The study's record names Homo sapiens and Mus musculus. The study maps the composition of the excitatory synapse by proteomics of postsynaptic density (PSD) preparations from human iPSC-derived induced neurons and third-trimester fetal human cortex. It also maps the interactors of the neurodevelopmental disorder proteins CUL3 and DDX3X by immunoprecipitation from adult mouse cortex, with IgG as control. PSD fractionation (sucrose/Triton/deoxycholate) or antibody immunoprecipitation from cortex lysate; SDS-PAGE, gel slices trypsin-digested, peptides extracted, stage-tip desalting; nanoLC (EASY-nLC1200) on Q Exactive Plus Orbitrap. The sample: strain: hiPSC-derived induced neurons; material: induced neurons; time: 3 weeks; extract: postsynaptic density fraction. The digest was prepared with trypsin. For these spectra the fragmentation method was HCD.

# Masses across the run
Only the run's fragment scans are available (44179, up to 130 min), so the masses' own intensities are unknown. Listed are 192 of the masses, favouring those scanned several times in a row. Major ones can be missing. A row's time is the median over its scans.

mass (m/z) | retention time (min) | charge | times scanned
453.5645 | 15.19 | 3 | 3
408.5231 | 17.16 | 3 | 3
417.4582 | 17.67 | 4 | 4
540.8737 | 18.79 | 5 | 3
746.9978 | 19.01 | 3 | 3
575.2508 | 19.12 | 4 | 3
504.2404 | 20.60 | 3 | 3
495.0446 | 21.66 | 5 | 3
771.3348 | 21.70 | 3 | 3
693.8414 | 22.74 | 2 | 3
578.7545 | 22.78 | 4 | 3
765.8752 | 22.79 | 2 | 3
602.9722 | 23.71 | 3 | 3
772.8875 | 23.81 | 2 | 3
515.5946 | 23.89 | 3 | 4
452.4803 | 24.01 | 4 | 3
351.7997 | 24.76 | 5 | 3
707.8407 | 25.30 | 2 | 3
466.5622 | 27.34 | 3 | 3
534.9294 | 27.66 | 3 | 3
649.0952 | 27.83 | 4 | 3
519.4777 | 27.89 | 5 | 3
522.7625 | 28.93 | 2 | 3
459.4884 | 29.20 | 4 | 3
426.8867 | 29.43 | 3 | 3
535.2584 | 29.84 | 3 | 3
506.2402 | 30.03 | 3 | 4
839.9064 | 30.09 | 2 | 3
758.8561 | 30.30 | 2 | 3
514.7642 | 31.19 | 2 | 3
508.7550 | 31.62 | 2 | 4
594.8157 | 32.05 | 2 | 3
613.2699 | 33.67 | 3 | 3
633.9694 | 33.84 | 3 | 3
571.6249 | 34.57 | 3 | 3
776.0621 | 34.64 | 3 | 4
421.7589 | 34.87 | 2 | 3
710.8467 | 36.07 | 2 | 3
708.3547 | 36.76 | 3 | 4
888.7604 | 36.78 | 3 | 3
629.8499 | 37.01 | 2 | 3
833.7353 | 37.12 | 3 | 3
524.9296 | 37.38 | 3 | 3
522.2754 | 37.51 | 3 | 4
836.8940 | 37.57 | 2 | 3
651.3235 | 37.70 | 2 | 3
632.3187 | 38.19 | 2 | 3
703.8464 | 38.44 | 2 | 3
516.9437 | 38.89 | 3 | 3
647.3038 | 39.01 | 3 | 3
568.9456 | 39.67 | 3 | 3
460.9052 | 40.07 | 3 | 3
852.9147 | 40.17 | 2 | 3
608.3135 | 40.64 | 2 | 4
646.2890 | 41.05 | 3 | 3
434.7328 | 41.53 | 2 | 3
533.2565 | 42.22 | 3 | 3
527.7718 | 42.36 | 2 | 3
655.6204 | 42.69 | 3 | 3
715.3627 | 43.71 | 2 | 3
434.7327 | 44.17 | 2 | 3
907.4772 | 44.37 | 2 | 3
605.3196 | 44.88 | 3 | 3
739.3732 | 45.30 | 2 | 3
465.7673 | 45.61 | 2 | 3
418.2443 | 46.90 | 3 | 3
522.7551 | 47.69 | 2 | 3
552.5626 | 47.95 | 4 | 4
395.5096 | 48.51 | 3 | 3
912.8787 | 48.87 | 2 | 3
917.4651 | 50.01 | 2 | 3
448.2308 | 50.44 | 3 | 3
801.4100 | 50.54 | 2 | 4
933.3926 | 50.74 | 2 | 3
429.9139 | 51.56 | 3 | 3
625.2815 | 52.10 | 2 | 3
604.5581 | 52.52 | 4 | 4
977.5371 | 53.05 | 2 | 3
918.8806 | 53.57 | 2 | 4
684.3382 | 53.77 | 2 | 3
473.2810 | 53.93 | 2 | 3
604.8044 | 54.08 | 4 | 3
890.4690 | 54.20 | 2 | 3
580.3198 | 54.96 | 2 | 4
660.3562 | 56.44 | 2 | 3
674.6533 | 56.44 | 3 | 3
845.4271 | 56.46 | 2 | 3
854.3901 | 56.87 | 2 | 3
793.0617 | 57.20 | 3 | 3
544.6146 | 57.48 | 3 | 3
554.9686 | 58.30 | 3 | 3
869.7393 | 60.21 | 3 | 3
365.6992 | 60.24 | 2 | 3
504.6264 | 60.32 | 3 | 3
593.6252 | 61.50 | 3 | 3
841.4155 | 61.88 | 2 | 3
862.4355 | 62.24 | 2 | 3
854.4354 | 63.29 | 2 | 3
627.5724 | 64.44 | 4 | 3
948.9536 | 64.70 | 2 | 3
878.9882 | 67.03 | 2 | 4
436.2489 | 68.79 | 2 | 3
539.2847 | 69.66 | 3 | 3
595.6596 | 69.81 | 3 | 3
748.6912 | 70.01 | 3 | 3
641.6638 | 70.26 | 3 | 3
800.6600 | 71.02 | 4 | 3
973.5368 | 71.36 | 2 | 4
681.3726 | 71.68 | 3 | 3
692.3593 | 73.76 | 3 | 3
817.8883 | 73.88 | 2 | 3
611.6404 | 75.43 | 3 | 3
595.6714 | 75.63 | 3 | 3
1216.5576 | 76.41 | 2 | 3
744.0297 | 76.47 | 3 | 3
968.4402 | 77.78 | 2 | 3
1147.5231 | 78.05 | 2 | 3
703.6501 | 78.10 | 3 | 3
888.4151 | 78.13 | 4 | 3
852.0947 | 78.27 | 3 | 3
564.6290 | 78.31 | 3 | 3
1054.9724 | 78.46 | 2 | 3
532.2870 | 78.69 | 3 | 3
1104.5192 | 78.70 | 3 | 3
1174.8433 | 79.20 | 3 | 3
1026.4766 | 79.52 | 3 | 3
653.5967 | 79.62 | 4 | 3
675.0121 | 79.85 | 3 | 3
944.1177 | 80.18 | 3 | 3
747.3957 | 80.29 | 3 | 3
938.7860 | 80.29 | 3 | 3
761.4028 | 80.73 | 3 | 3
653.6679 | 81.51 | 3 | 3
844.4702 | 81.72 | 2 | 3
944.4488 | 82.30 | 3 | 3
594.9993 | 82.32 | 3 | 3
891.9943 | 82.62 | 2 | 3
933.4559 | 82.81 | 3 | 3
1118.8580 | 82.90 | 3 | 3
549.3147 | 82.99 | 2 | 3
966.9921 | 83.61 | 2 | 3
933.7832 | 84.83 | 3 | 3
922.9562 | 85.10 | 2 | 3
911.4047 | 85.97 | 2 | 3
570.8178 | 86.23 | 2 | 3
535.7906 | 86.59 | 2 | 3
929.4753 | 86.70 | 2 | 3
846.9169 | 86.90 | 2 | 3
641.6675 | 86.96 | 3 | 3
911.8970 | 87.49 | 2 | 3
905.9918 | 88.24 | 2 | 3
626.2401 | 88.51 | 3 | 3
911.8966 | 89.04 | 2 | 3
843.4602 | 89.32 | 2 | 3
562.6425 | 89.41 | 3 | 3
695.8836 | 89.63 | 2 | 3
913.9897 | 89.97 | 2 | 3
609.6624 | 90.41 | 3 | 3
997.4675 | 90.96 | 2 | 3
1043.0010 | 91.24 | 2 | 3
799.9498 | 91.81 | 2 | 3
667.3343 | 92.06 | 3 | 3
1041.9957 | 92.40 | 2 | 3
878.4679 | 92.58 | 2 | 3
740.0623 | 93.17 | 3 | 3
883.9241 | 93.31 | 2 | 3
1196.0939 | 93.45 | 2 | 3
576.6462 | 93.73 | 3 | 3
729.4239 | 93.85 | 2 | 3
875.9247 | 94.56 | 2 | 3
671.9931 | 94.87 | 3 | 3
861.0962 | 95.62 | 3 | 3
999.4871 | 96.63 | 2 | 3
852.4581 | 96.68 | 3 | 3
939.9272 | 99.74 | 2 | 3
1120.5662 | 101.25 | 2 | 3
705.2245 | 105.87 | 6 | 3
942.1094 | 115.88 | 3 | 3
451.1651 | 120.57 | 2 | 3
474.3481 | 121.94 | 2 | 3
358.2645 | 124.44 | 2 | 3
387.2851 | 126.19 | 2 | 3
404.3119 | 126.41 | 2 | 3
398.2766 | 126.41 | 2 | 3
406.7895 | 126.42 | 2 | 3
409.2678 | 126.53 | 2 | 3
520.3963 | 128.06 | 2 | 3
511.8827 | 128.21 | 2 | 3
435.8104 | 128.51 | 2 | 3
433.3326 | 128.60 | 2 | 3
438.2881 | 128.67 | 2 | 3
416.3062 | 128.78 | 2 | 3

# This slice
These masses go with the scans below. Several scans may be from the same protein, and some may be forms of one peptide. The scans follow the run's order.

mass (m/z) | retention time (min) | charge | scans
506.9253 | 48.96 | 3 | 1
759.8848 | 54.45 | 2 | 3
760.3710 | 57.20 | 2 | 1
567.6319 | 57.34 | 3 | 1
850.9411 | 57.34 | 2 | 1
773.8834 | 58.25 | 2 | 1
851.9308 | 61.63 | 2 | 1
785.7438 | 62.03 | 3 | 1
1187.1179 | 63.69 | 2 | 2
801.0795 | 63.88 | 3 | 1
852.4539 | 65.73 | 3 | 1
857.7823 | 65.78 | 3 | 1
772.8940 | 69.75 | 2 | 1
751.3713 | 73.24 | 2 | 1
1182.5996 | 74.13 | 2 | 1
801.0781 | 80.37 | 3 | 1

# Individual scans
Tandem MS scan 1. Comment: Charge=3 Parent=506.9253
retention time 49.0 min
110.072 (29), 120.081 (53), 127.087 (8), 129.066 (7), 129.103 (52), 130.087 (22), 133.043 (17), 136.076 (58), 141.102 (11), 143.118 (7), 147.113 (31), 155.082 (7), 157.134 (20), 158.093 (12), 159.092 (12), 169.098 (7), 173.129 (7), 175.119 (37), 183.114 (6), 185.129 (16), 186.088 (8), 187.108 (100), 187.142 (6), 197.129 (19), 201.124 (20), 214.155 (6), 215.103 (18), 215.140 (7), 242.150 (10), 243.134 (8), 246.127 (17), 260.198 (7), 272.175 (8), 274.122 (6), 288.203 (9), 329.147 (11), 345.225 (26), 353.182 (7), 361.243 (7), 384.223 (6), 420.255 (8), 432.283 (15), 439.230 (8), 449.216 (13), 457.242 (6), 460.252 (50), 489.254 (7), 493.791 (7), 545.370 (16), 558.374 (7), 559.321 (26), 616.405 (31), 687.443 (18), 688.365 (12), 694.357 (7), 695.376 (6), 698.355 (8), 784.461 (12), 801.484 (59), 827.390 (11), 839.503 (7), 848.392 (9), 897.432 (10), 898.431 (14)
Top candidate: QIQSLTC(+57.02)EVDGLR - almost certain, 99%
Fragment matches:
C(cam) immonium 133.043
y1-NH3 158.093
y1 175.119
a2 214.155
b2 242.150
y2 288.203
y3 345.225
b3-NH3 353.182
b4-H2O 439.230
b4 457.242
y4 460.252
y5 559.321
y6 688.365
y7 848.392

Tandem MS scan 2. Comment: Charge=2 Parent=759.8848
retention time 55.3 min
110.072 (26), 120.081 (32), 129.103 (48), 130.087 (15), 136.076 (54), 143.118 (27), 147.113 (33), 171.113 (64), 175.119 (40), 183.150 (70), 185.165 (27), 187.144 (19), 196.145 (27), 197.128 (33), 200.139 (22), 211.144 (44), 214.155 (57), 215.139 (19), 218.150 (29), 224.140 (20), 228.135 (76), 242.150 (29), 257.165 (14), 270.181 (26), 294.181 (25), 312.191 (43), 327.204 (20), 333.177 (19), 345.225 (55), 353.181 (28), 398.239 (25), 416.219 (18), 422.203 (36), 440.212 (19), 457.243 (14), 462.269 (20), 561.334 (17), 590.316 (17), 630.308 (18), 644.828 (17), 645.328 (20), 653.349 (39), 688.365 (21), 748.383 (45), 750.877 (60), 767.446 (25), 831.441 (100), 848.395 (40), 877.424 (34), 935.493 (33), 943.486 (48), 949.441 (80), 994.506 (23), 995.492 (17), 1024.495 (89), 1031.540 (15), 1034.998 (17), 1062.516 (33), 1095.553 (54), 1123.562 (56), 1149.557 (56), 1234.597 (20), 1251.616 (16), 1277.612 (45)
The same neutral mass as scan 1, at another charge, but 6 min later. Shared peaks include that scan's b2, b4, y1, y3, y6 and y7.
Top candidate: QIQSLTC(+57.02)EVDGLR - almost certain, 99%
Fragment matches:
y1 175.119
a2 214.155
b2-H2O 224.140
b2 242.150
y3 345.225
b3-NH3 353.181
b4-NH3 440.212
b4 457.243
y11-H2O(2+) 630.308
y6 688.365
parent-H2O(2+) 750.877
y7 848.395
y8 949.441
y10 1149.557
y11 1277.612

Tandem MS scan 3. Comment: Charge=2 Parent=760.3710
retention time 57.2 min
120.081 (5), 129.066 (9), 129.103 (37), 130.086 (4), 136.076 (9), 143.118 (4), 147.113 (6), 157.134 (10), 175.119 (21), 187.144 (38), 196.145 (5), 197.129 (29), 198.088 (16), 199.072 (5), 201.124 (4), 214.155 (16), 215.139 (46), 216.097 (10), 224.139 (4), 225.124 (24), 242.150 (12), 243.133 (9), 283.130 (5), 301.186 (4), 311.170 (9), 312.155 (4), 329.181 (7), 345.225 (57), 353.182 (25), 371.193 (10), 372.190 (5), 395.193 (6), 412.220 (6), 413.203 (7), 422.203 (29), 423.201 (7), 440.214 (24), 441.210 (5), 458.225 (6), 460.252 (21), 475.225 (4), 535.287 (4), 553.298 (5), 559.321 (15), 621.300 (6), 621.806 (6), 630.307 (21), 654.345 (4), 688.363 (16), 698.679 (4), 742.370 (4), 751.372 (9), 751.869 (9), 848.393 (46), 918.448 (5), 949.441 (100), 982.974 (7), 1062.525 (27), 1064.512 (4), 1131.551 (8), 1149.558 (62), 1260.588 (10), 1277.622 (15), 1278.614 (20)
Compared with scan 2, the neutral mass is about 0.97 Da heavier. Shared peaks include that scan's y1, y3, y6, y7, y8, y10 and y11. Moved by the same mass: that scan's b4 to 458.225.
Top candidate: Q(+0.98)IQSLTC(+57.02)EVDGLR - about even, 60% or QIQ(+0.98)SLTC(+57.02)EVDGLR - less likely, 35%
Fragment matches under the best match:
y1 175.119
internal-QS-H2O 198.088
internal-SL 201.124
internal-IQ-CO 214.155
a2 215.139
internal-QS 216.097
b2-H2O 225.124
internal-IQ 242.150
b2 243.133
internal-IQS-H2O 311.170
internal-IQS 329.181
y3 345.225
b3-H2O 353.182
b3 371.193
b4-H2O 440.214
b4 458.225
y4 460.252
y8(2+) 475.225
b5-H2O 553.298
y5 559.321
y11-H2O(2+) 630.307
b6-H2O 654.345
y6 688.363
parent-H2O(2+) 751.372
parent-NH3(2+) 751.869
y7 848.393
y8 949.441
y9 1062.525
y10-H2O 1131.551
y10 1149.558
y11-NH3 1260.588
y11 1277.622
y11+i 1278.614

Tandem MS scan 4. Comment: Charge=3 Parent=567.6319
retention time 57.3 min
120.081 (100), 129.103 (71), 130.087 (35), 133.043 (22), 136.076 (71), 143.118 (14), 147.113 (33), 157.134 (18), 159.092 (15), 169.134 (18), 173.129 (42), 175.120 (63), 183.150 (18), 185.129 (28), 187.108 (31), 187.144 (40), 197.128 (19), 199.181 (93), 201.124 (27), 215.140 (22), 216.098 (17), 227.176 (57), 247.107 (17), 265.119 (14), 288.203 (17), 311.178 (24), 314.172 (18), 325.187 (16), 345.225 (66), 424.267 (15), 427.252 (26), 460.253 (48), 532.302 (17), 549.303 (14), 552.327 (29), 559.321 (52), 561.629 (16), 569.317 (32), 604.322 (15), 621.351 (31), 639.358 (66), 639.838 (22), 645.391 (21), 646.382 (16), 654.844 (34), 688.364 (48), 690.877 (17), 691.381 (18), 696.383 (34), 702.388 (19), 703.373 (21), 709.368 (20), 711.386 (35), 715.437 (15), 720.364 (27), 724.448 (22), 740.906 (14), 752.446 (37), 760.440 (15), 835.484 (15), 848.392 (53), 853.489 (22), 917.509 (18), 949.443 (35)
Relative to scan 2, this peptide measures about 182.12 Da heavier. Shared peaks include scan 2's y1, y3, y6, y7 and y8. Shifted by that mass: scan 2's b2 to 424.267 (b3 here), b4 to 639.358 (b5 here).
Top candidate: (+26.02)-RQIQSLTC(+57.02)EVDGLR - more likely than not, 80% or something else - less likely, 20%
Fragment matches:
C(cam) immonium 133.043
y1 175.120
y2 288.203
y3 345.225
b3 424.267
b7(2+) 427.252
y4 460.253
b4 552.327
y5 559.321
parent-H2O(3+) 561.629
b5-H2O 621.351
b5 639.358
y6 688.364
a6 724.448
b6 752.446
b7-H2O 835.484
y7 848.392
b7 853.489
y8 949.443

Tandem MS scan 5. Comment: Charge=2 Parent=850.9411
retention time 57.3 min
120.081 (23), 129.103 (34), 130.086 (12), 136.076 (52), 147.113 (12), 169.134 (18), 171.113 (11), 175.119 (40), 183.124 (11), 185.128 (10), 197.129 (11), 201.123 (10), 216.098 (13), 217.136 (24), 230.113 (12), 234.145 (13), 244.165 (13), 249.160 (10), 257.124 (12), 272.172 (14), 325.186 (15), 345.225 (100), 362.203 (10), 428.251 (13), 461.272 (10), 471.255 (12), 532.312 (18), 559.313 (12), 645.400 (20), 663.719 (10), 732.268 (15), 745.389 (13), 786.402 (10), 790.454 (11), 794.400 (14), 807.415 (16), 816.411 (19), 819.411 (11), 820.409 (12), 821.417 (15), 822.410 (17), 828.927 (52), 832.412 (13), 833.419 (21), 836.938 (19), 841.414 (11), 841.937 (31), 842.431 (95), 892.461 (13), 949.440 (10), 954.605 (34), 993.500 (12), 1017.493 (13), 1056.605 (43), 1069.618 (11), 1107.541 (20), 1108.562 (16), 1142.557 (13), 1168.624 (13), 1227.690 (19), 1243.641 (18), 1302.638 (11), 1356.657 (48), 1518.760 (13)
Top candidate: (+26.02)-RQIQSLTC(+57.02)EVDGLR - less likely, 35% or something else - more likely than not, 65%
Fragment matches:
y1 175.119
b1 183.124
y3 345.225
parent-H2O(2+) 841.937
parent-NH3(2+) 842.431
y8 949.440
b9 1142.557
b11 1356.657
y13 1518.760

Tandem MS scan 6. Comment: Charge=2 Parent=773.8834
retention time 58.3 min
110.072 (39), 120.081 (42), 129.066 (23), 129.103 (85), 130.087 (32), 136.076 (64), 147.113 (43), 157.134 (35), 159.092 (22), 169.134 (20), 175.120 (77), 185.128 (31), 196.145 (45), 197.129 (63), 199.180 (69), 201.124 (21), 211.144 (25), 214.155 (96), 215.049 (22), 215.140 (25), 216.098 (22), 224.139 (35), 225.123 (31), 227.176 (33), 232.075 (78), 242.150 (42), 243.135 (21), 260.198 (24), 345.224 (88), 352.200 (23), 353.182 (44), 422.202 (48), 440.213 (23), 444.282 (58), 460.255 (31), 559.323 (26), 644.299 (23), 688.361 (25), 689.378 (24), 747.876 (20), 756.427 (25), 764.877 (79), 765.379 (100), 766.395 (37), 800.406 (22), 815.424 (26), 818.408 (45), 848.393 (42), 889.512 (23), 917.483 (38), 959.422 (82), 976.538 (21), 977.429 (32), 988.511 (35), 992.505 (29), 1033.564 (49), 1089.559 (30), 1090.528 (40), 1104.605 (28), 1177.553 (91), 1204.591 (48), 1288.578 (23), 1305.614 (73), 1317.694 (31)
Against scan 2, this peptide measures about 28.00 Da heavier. The peaks in common include scan 2's b2, y1, y3, y6 and y7. Moved by the same mass: scan 2's y8 to 977.429, y10 to 1177.553, y11 to 1305.614.
Top candidate: QIQSLT(+27.99)C(+57.02)EVDGLR - highly likely, 90%
Fragment matches:
y1 175.120
internal-SL 201.124
a2 214.155
internal-LT(+27.99)-CO 215.140
internal-QS 216.098
b2-H2O 224.139
b2-NH3 225.123
b2 242.150
internal-LT(+27.99) 243.135
y3 345.224
b3-H2O 352.200
b3-NH3 353.182
b4-NH3 440.213
y4 460.255
y5 559.323
y11-H2O(2+) 644.299
y6 688.361
parent-H2O(2+) 764.877
parent-NH3(2+) 765.379
y7 848.393
y8-H2O 959.422
y8 977.429
y9 1090.528
y10 1177.553
y11-NH3 1288.578
y11 1305.614

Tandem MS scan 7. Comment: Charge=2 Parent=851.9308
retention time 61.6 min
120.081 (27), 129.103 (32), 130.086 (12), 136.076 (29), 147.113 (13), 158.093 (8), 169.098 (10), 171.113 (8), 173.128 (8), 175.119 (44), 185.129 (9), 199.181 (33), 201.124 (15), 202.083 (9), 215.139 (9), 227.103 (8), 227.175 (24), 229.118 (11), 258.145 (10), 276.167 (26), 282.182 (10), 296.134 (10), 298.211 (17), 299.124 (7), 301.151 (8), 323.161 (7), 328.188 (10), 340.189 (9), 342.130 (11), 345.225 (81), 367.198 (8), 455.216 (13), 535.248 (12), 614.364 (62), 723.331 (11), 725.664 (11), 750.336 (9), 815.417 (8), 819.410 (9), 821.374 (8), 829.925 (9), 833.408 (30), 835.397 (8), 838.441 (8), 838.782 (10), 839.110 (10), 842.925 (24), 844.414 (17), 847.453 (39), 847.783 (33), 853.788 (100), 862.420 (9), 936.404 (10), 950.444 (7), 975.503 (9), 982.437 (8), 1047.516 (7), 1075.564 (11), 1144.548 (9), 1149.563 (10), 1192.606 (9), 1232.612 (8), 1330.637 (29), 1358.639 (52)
Top candidate: (+27.99)-RQIQSLTC(+57.02)EVDGLR - less likely, 30% or something else - more likely than not, 70%
Fragment matches:
y1-NH3 158.093
y1 175.119
b2-NH3 296.134
y3 345.225
b7-NH3 838.441
parent-H2O(2+) 842.925
b9 1144.548
y10 1149.563
a11 1330.637
b11 1358.639

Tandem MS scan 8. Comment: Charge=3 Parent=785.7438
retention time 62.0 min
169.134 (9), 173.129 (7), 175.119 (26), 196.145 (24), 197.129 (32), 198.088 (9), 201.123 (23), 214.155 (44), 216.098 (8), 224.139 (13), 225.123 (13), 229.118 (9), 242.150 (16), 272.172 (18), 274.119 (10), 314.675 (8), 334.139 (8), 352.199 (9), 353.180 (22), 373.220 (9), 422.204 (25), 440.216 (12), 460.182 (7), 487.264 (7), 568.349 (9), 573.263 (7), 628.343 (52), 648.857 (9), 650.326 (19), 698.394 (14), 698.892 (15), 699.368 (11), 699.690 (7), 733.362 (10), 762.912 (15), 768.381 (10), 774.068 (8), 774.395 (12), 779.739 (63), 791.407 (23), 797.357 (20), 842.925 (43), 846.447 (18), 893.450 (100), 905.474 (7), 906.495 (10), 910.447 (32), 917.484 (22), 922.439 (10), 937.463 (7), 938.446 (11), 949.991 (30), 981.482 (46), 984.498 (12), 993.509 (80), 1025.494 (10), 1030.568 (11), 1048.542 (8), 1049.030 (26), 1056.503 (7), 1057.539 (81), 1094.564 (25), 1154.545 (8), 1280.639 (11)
Top candidate: QIQSLTC(+57.02)EVD(-18.01)GLRGTNEALLR - less likely, 20% or QIQSLTC(+57.02)EVDGLRGTNE(-18.01)ALLR - less likely, 10% or QIQSLTC(+57.02)EVDGLRGT(-18.01)NEALLR - less likely, 5% or something else - more likely than not, 65%
Fragment matches under the best match:
internal-SL-CO 173.129
y1 175.119
internal-QS-H2O 198.088
internal-SL 201.123
a2 214.155
internal-QS 216.098
b2-H2O 224.139
b2-NH3 225.123
internal-EV 229.118
b2 242.150
b3-H2O 352.199
b3-NH3 353.180
b4-NH3 440.216
y12(2+) 648.857
y13(2+) 698.394
y13(2+)+i 698.892
b13-NH3(2+) 733.362
y14(2+) 762.912
parent-H2O(3+) 779.739
y15(2+) 842.925
y16(2+) 893.450
y17(2+) 949.991
y18-H2O(2+) 984.498
y18(2+) 993.509
y19-H2O(2+) 1048.542
y19-NH3(2+) 1049.030
y19(2+) 1057.539

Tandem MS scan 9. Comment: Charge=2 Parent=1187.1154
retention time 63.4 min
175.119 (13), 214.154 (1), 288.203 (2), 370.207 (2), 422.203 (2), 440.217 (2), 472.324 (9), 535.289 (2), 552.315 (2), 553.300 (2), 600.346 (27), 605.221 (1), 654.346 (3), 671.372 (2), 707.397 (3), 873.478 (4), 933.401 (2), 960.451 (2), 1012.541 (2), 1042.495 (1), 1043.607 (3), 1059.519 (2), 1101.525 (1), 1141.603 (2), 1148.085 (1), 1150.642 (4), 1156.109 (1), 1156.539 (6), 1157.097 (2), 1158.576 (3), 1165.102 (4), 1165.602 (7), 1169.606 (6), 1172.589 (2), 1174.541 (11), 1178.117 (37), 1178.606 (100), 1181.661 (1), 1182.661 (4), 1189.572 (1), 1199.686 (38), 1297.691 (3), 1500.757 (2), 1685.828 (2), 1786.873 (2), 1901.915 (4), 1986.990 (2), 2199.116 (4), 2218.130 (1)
Relative to scan 1, this peptide measures about 854.46 Da heavier. Shared peaks include scan 1's y1 and y2. Shifted by that mass: scan 1's y3 to 1199.686 (y11 here).
Top candidate: QIQSLTC(+57.02)EVDGLRGTNEALLR - highly likely, 90%
Fragment matches:
y1 175.119
a2 214.154
y2 288.203
b3 370.207
b4-NH3 440.217
y4 472.324
b5-H2O 552.315
b5-NH3 553.300
y11(2+) 600.346
b6-NH3 654.346
b6 671.372
y13(2+) 707.397
y8 873.478
b8 960.451
b9-NH3 1042.495
b9 1059.519
b10-H2O 1156.539
b10 1174.541
parent-H2O(2+) 1178.117
parent-NH3(2+) 1178.606
y11-NH3 1182.661
y11 1199.686
y12-NH3 1297.691
b13 1500.757
y15-NH3 1685.828
y16-NH3 1786.873
b17 1901.915
y18-NH3 1986.990
b20 2199.116

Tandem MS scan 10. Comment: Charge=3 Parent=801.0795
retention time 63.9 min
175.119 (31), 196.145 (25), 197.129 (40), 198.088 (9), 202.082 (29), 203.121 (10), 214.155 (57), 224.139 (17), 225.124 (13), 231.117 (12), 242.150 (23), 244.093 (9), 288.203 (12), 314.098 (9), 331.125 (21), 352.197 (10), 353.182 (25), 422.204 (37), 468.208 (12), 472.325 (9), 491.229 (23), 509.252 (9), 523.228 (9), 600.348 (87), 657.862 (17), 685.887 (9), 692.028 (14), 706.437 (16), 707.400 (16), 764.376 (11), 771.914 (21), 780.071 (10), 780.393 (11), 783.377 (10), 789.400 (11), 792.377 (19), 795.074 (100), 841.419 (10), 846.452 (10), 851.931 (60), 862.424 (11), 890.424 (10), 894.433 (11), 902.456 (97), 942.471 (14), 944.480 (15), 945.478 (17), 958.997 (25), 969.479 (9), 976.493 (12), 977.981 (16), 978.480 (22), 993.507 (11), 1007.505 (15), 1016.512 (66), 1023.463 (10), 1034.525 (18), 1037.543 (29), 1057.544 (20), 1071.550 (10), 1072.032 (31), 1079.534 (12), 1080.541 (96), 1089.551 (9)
Against scan 9, this peptide measures about 28.00 Da heavier. The peaks in common include that scan's y1, y2, y4, y11(2+) and y13(2+).
Top candidate: QIQS(+27.99)LTC(+57.02)EVDGLRGTNEALLR - highly likely, 90%
Fragment matches:
y1 175.119
a2 214.155
b2-H2O 224.139
b2-NH3 225.124
b2 242.150
internal-QS(+27.99) 244.093
y2 288.203
b3-H2O 352.197
b3-NH3 353.182
b4-NH3 468.208
y4 472.325
y11(2+) 600.348
y12(2+) 657.862
y13(2+) 707.400
y14(2+) 771.914
parent-H2O(3+) 795.074
y15(2+) 851.931
y16(2+) 902.456
y17(2+) 958.997
y18-H2O(2+) 1007.505
y18(2+) 1016.512
y19-NH3(2+) 1072.032
y19(2+) 1080.541

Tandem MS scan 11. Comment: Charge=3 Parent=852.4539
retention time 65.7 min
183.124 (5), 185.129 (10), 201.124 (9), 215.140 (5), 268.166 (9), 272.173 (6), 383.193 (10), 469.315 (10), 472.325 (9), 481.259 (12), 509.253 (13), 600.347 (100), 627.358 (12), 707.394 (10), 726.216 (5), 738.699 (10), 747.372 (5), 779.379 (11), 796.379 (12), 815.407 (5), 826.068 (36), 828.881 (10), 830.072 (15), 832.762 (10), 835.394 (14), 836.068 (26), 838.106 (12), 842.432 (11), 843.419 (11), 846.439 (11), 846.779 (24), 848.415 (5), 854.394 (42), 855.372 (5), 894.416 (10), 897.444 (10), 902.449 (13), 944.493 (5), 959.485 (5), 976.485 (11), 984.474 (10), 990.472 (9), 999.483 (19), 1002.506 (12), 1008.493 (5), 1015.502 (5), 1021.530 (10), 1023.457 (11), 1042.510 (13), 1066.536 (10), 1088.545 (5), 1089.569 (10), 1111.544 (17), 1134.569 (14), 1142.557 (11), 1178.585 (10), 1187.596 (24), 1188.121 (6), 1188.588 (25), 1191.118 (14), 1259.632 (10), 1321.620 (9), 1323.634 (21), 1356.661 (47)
Top candidate: (+26.02)-RQIQSLTC(+57.02)EVDGLRGTNEALLR - less likely, 25% or something else - more likely than not, 75%
Fragment matches:
b1 183.124
y4 472.325
y11(2+) 600.347
y13(2+) 707.394
y15-NH3(2+) 843.419
parent-H2O(3+) 846.439
parent-NH3(3+) 846.779
y16(2+) 902.449
y18(2+) 1002.506
b18(2+) 1042.510
y19(2+) 1066.536
b20(2+) 1134.569
b9 1142.557
y21-NH3(2+) 1178.585
b21(2+) 1191.118
b11 1356.661

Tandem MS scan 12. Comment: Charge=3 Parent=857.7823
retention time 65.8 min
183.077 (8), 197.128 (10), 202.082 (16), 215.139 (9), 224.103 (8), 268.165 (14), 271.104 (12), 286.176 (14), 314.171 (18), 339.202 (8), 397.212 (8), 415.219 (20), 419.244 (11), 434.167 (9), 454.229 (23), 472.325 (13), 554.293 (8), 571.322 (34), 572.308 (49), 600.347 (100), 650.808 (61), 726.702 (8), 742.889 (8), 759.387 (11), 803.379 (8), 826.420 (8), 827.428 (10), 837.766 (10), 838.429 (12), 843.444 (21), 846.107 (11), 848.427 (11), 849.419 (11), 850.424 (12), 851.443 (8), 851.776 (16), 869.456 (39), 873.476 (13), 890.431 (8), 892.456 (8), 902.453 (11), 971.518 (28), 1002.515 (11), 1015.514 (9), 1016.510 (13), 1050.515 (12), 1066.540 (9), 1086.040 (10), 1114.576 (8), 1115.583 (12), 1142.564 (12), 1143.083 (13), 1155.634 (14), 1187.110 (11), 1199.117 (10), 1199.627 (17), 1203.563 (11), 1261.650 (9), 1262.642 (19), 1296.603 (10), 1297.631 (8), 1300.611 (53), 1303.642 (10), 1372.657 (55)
Top candidate: (+42.01)-RQIQSLTC(+57.02)EVDGLRGTNEALLR - less likely, 25% or something else - more likely than not, 75%
Fragment matches:
internal-EAL 314.171
y4 472.325
y11(2+) 600.347
parent-H2O(3+) 851.776
b15-H2O(2+) 869.456
y8 873.476
y16(2+) 902.453
y18(2+) 1002.515
b18(2+) 1050.515
y19(2+) 1066.540
b19(2+) 1086.040
y20-NH3(2+) 1114.576
b20(2+) 1142.564
y21(2+) 1187.110
b21(2+) 1199.117
b21(2+)+i 1199.627
b11 1372.657

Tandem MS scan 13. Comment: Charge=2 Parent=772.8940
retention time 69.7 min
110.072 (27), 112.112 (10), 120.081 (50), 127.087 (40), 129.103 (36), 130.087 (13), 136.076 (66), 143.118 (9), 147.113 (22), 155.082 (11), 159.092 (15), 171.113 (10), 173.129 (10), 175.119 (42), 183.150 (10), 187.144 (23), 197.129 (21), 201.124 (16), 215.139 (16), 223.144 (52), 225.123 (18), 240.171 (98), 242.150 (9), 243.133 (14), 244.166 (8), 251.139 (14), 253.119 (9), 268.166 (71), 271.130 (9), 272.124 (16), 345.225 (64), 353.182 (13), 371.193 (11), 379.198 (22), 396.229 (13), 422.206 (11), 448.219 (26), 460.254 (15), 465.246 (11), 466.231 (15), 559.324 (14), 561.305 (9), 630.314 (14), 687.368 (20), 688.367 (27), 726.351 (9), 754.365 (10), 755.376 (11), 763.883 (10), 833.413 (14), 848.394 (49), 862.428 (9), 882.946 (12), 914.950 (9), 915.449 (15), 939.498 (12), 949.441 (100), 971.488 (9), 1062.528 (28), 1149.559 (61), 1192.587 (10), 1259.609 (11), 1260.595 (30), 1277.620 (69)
Relative to scan 2, this peptide measures about 26.02 Da heavier. The peaks in common include scan 2's y1, y3, y6, y7, y8, y10 and y11. Moved by the same mass: that scan's b2 to 268.166.
Top candidate: (+26.02)-QIQSLTC(+57.02)EVDGLR - more likely than not, 70% or something else - less likely, 30%
Fragment matches:
a1 127.087
internal-GL-CO 143.118
b1 155.082
internal-GL 171.113
internal-SL-CO 173.129
y1 175.119
internal-LT-CO 187.144
internal-LT-H2O 197.129
internal-SL 201.124
internal-LT 215.139
a2 240.171
internal-IQ 242.150
b2-NH3 251.139
b2 268.166
internal-VDG 272.124
y3 345.225
b3-NH3 379.198
b3 396.229
y4 460.254
b4-H2O 465.246
b4-NH3 466.231
y5 559.324
y11-H2O(2+) 630.314
y6 688.367
parent-H2O(2+) 763.883
y7 848.394
y8 949.441
y9 1062.528
y10 1149.559
y11-H2O 1259.609
y11-NH3 1260.595
y11 1277.620

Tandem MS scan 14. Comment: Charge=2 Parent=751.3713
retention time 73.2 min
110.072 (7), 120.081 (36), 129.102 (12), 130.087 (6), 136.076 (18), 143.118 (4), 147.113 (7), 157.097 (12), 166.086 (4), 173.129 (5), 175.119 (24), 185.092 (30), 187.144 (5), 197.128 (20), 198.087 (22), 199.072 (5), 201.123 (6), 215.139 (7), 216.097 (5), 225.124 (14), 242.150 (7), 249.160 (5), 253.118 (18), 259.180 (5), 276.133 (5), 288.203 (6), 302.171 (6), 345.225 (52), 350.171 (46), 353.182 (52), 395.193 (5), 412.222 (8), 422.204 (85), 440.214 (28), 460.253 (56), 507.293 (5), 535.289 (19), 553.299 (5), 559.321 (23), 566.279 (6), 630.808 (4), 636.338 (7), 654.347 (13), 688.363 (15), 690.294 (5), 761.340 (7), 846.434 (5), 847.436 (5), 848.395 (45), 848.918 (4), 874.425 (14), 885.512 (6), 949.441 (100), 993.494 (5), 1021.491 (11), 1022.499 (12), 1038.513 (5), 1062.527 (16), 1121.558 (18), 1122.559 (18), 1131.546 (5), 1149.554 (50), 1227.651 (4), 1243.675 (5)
Compared with scan 1, the neutral mass is about 17.03 Da lighter. The peaks in common include scan 1's y1, y2, y3, y4, y5, y6 and y7. Moved by the same mass: that scan's b2 to 225.124, b4 to 440.214.
Top candidate: (-17.03)-QIQSLTC(+57.02)EVDGLR - almost certain, 99%
Fragment matches:
internal-SL-CO 173.129
y1 175.119
internal-LT-CO 187.144
a2 197.128
internal-QS-H2O 198.087
internal-SL 201.123
internal-LT 215.139
internal-QS 216.097
b2 225.124
internal-IQ 242.150
y2 288.203
internal-SLT 302.171
y3 345.225
b3 353.182
a4 412.222
b4-H2O 422.204
b4 440.214
y4 460.253
b5-H2O 535.289
b5 553.299
y5 559.321
y10-H2O(2+) 566.279
b6-H2O 636.338
b6 654.347
y6 688.363
y7 848.395
y8 949.441
y9 1062.527
y10-H2O 1131.546
y10 1149.554

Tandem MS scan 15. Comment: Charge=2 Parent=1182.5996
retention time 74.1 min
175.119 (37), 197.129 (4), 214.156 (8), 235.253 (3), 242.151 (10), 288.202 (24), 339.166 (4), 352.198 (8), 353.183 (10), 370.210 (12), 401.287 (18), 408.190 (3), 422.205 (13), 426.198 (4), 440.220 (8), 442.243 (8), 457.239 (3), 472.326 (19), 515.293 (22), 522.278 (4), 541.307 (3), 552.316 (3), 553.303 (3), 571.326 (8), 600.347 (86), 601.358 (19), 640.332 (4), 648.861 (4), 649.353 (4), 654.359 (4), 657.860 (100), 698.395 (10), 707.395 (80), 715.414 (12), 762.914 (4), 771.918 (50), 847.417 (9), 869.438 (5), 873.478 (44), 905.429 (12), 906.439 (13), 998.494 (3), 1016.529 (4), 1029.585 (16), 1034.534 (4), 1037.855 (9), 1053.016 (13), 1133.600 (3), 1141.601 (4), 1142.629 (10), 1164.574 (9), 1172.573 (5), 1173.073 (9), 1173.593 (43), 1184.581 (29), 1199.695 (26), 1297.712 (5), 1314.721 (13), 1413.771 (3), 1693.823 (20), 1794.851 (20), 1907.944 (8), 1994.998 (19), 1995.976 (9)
Against scan 9, the neutral mass is about 9.03 Da lighter. Shared peaks include scan 9's b3, y1, y2, y4, y8, y11, y11(2+) and y13(2+).
Top candidate: QIQSLTC(+47.98)EVDGLRGTNEALLR - highly likely, 90%
Fragment matches:
y1 175.119
a2 214.156
b2 242.151
y2 288.202
b3-H2O 352.198
b3-NH3 353.183
b3 370.210
y3 401.287
b4-NH3 440.220
internal-DGLR 442.243
b4 457.239
y4 472.326
b5-H2O 552.316
b5-NH3 553.303
y11(2+) 600.347
y5 601.358
y12-H2O(2+) 648.861
y12-NH3(2+) 649.353
y12(2+) 657.860
y6-NH3 698.395
y13(2+) 707.395
y6 715.414
y14-H2O(2+) 762.914
y14(2+) 771.918
y15(2+) 847.417
y8 873.478
y9 1029.585
y19-H2O(2+) 1053.016
parent-H2O(2+) 1173.593
y11 1199.695
y12 1314.721
y13 1413.771
y15 1693.823
y16 1794.851
y17 1907.944
y18 1994.998

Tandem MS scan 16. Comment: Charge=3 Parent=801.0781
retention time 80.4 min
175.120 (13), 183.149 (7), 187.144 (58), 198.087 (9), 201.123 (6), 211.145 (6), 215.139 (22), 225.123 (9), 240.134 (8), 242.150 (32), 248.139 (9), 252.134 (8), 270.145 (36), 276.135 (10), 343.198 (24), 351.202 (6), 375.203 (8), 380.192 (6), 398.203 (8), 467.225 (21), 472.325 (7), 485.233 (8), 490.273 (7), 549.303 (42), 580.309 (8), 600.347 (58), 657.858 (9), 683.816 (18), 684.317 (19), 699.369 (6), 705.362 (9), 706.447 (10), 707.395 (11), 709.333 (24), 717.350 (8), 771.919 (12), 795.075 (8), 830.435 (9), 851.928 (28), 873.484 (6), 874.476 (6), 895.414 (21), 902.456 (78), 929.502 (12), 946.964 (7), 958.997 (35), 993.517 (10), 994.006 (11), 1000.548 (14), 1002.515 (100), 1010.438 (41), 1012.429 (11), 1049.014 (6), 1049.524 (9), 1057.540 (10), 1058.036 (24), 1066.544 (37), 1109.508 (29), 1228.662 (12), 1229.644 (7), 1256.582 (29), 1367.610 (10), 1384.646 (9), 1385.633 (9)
The same precursor as scan 10, but 16 min later. A modification may sit on another residue here, which would move the fragments between the two sites. The peaks in common include scan 10's y4, y11(2+), y12(2+), y13(2+), y14(2+), y15(2+), y16(2+) and y17(2+).
Top candidate: (+27.99)-QIQSLTC(+57.02)EVDGLRGTNEALLR - highly likely, 85% or something else - less likely, 15%
Fragment matches:
y1 175.120
internal-LT-CO 187.144
internal-SL 201.123
internal-LT 215.139
a2 242.150
b2-H2O 252.134
b2 270.145
b3-H2O 380.192
b3 398.203
b4-H2O 467.225
y4 472.325
b4 485.233
b5-H2O 580.309
y11(2+) 600.347
y12(2+) 657.858
b6 699.369
y13(2+) 707.395
y14(2+) 771.919
parent-H2O(3+) 795.075
y15(2+) 851.928
y8 873.484
y16(2+) 902.456
y17(2+) 958.997
y18-H2O(2+) 993.517
y18-NH3(2+) 994.006
y18(2+) 1002.515
y19-H2O(2+) 1057.540
y19-NH3(2+) 1058.036
y19(2+) 1066.544

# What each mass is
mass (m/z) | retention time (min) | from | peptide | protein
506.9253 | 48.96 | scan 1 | QIQSLTC(+57.02)EVDGLR | PRPH
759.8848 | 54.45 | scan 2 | QIQSLTC(+57.02)EVDGLR | PRPH
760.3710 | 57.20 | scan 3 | Q(+0.98)IQSLTC(+57.02)EVDGLR (site uncertain) | PRPH
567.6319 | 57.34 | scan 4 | (+26.02)-RQIQSLTC(+57.02)EVDGLR (uncertain) | PRPH, if the peptide is right
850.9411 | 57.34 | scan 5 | (+26.02)-RQIQSLTC(+57.02)EVDGLR (only a guess) | PRPH, if the peptide is right
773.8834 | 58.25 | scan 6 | QIQSLT(+27.99)C(+57.02)EVDGLR | PRPH
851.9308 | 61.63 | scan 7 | (+27.99)-RQIQSLTC(+57.02)EVDGLR (only a guess) | PRPH, if the peptide is right
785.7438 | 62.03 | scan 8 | QIQSLTC(+57.02)EVD(-18.01)GLRGTNEALLR (only a guess) | PRPH, if the peptide is right
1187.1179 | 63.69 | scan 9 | QIQSLTC(+57.02)EVDGLRGTNEALLR | PRPH
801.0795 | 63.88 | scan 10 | QIQS(+27.99)LTC(+57.02)EVDGLRGTNEALLR | PRPH
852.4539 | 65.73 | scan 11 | (+26.02)-RQIQSLTC(+57.02)EVDGLRGTNEALLR (only a guess) | PRPH, if the peptide is right
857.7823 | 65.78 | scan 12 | (+42.01)-RQIQSLTC(+57.02)EVDGLRGTNEALLR (only a guess) | PRPH, if the peptide is right
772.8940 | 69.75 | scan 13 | (+26.02)-QIQSLTC(+57.02)EVDGLR (uncertain) | PRPH, if the peptide is right
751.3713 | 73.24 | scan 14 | (-17.03)-QIQSLTC(+57.02)EVDGLR | PRPH
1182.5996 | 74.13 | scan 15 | QIQSLTC(+47.98)EVDGLRGTNEALLR | PRPH
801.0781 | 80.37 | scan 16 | (+27.99)-QIQSLTC(+57.02)EVDGLRGTNEALLR | PRPH

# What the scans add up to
- Scans 1, 2, 3, 6, 9, 10, 14, 15 and 16: 2 peptides of Peripherin (PRPH, P41219). These scans cover residues 318-338 of its 470 residues. Scans 4, 5, 7, 8, 11, 12 and 13 may belong here too.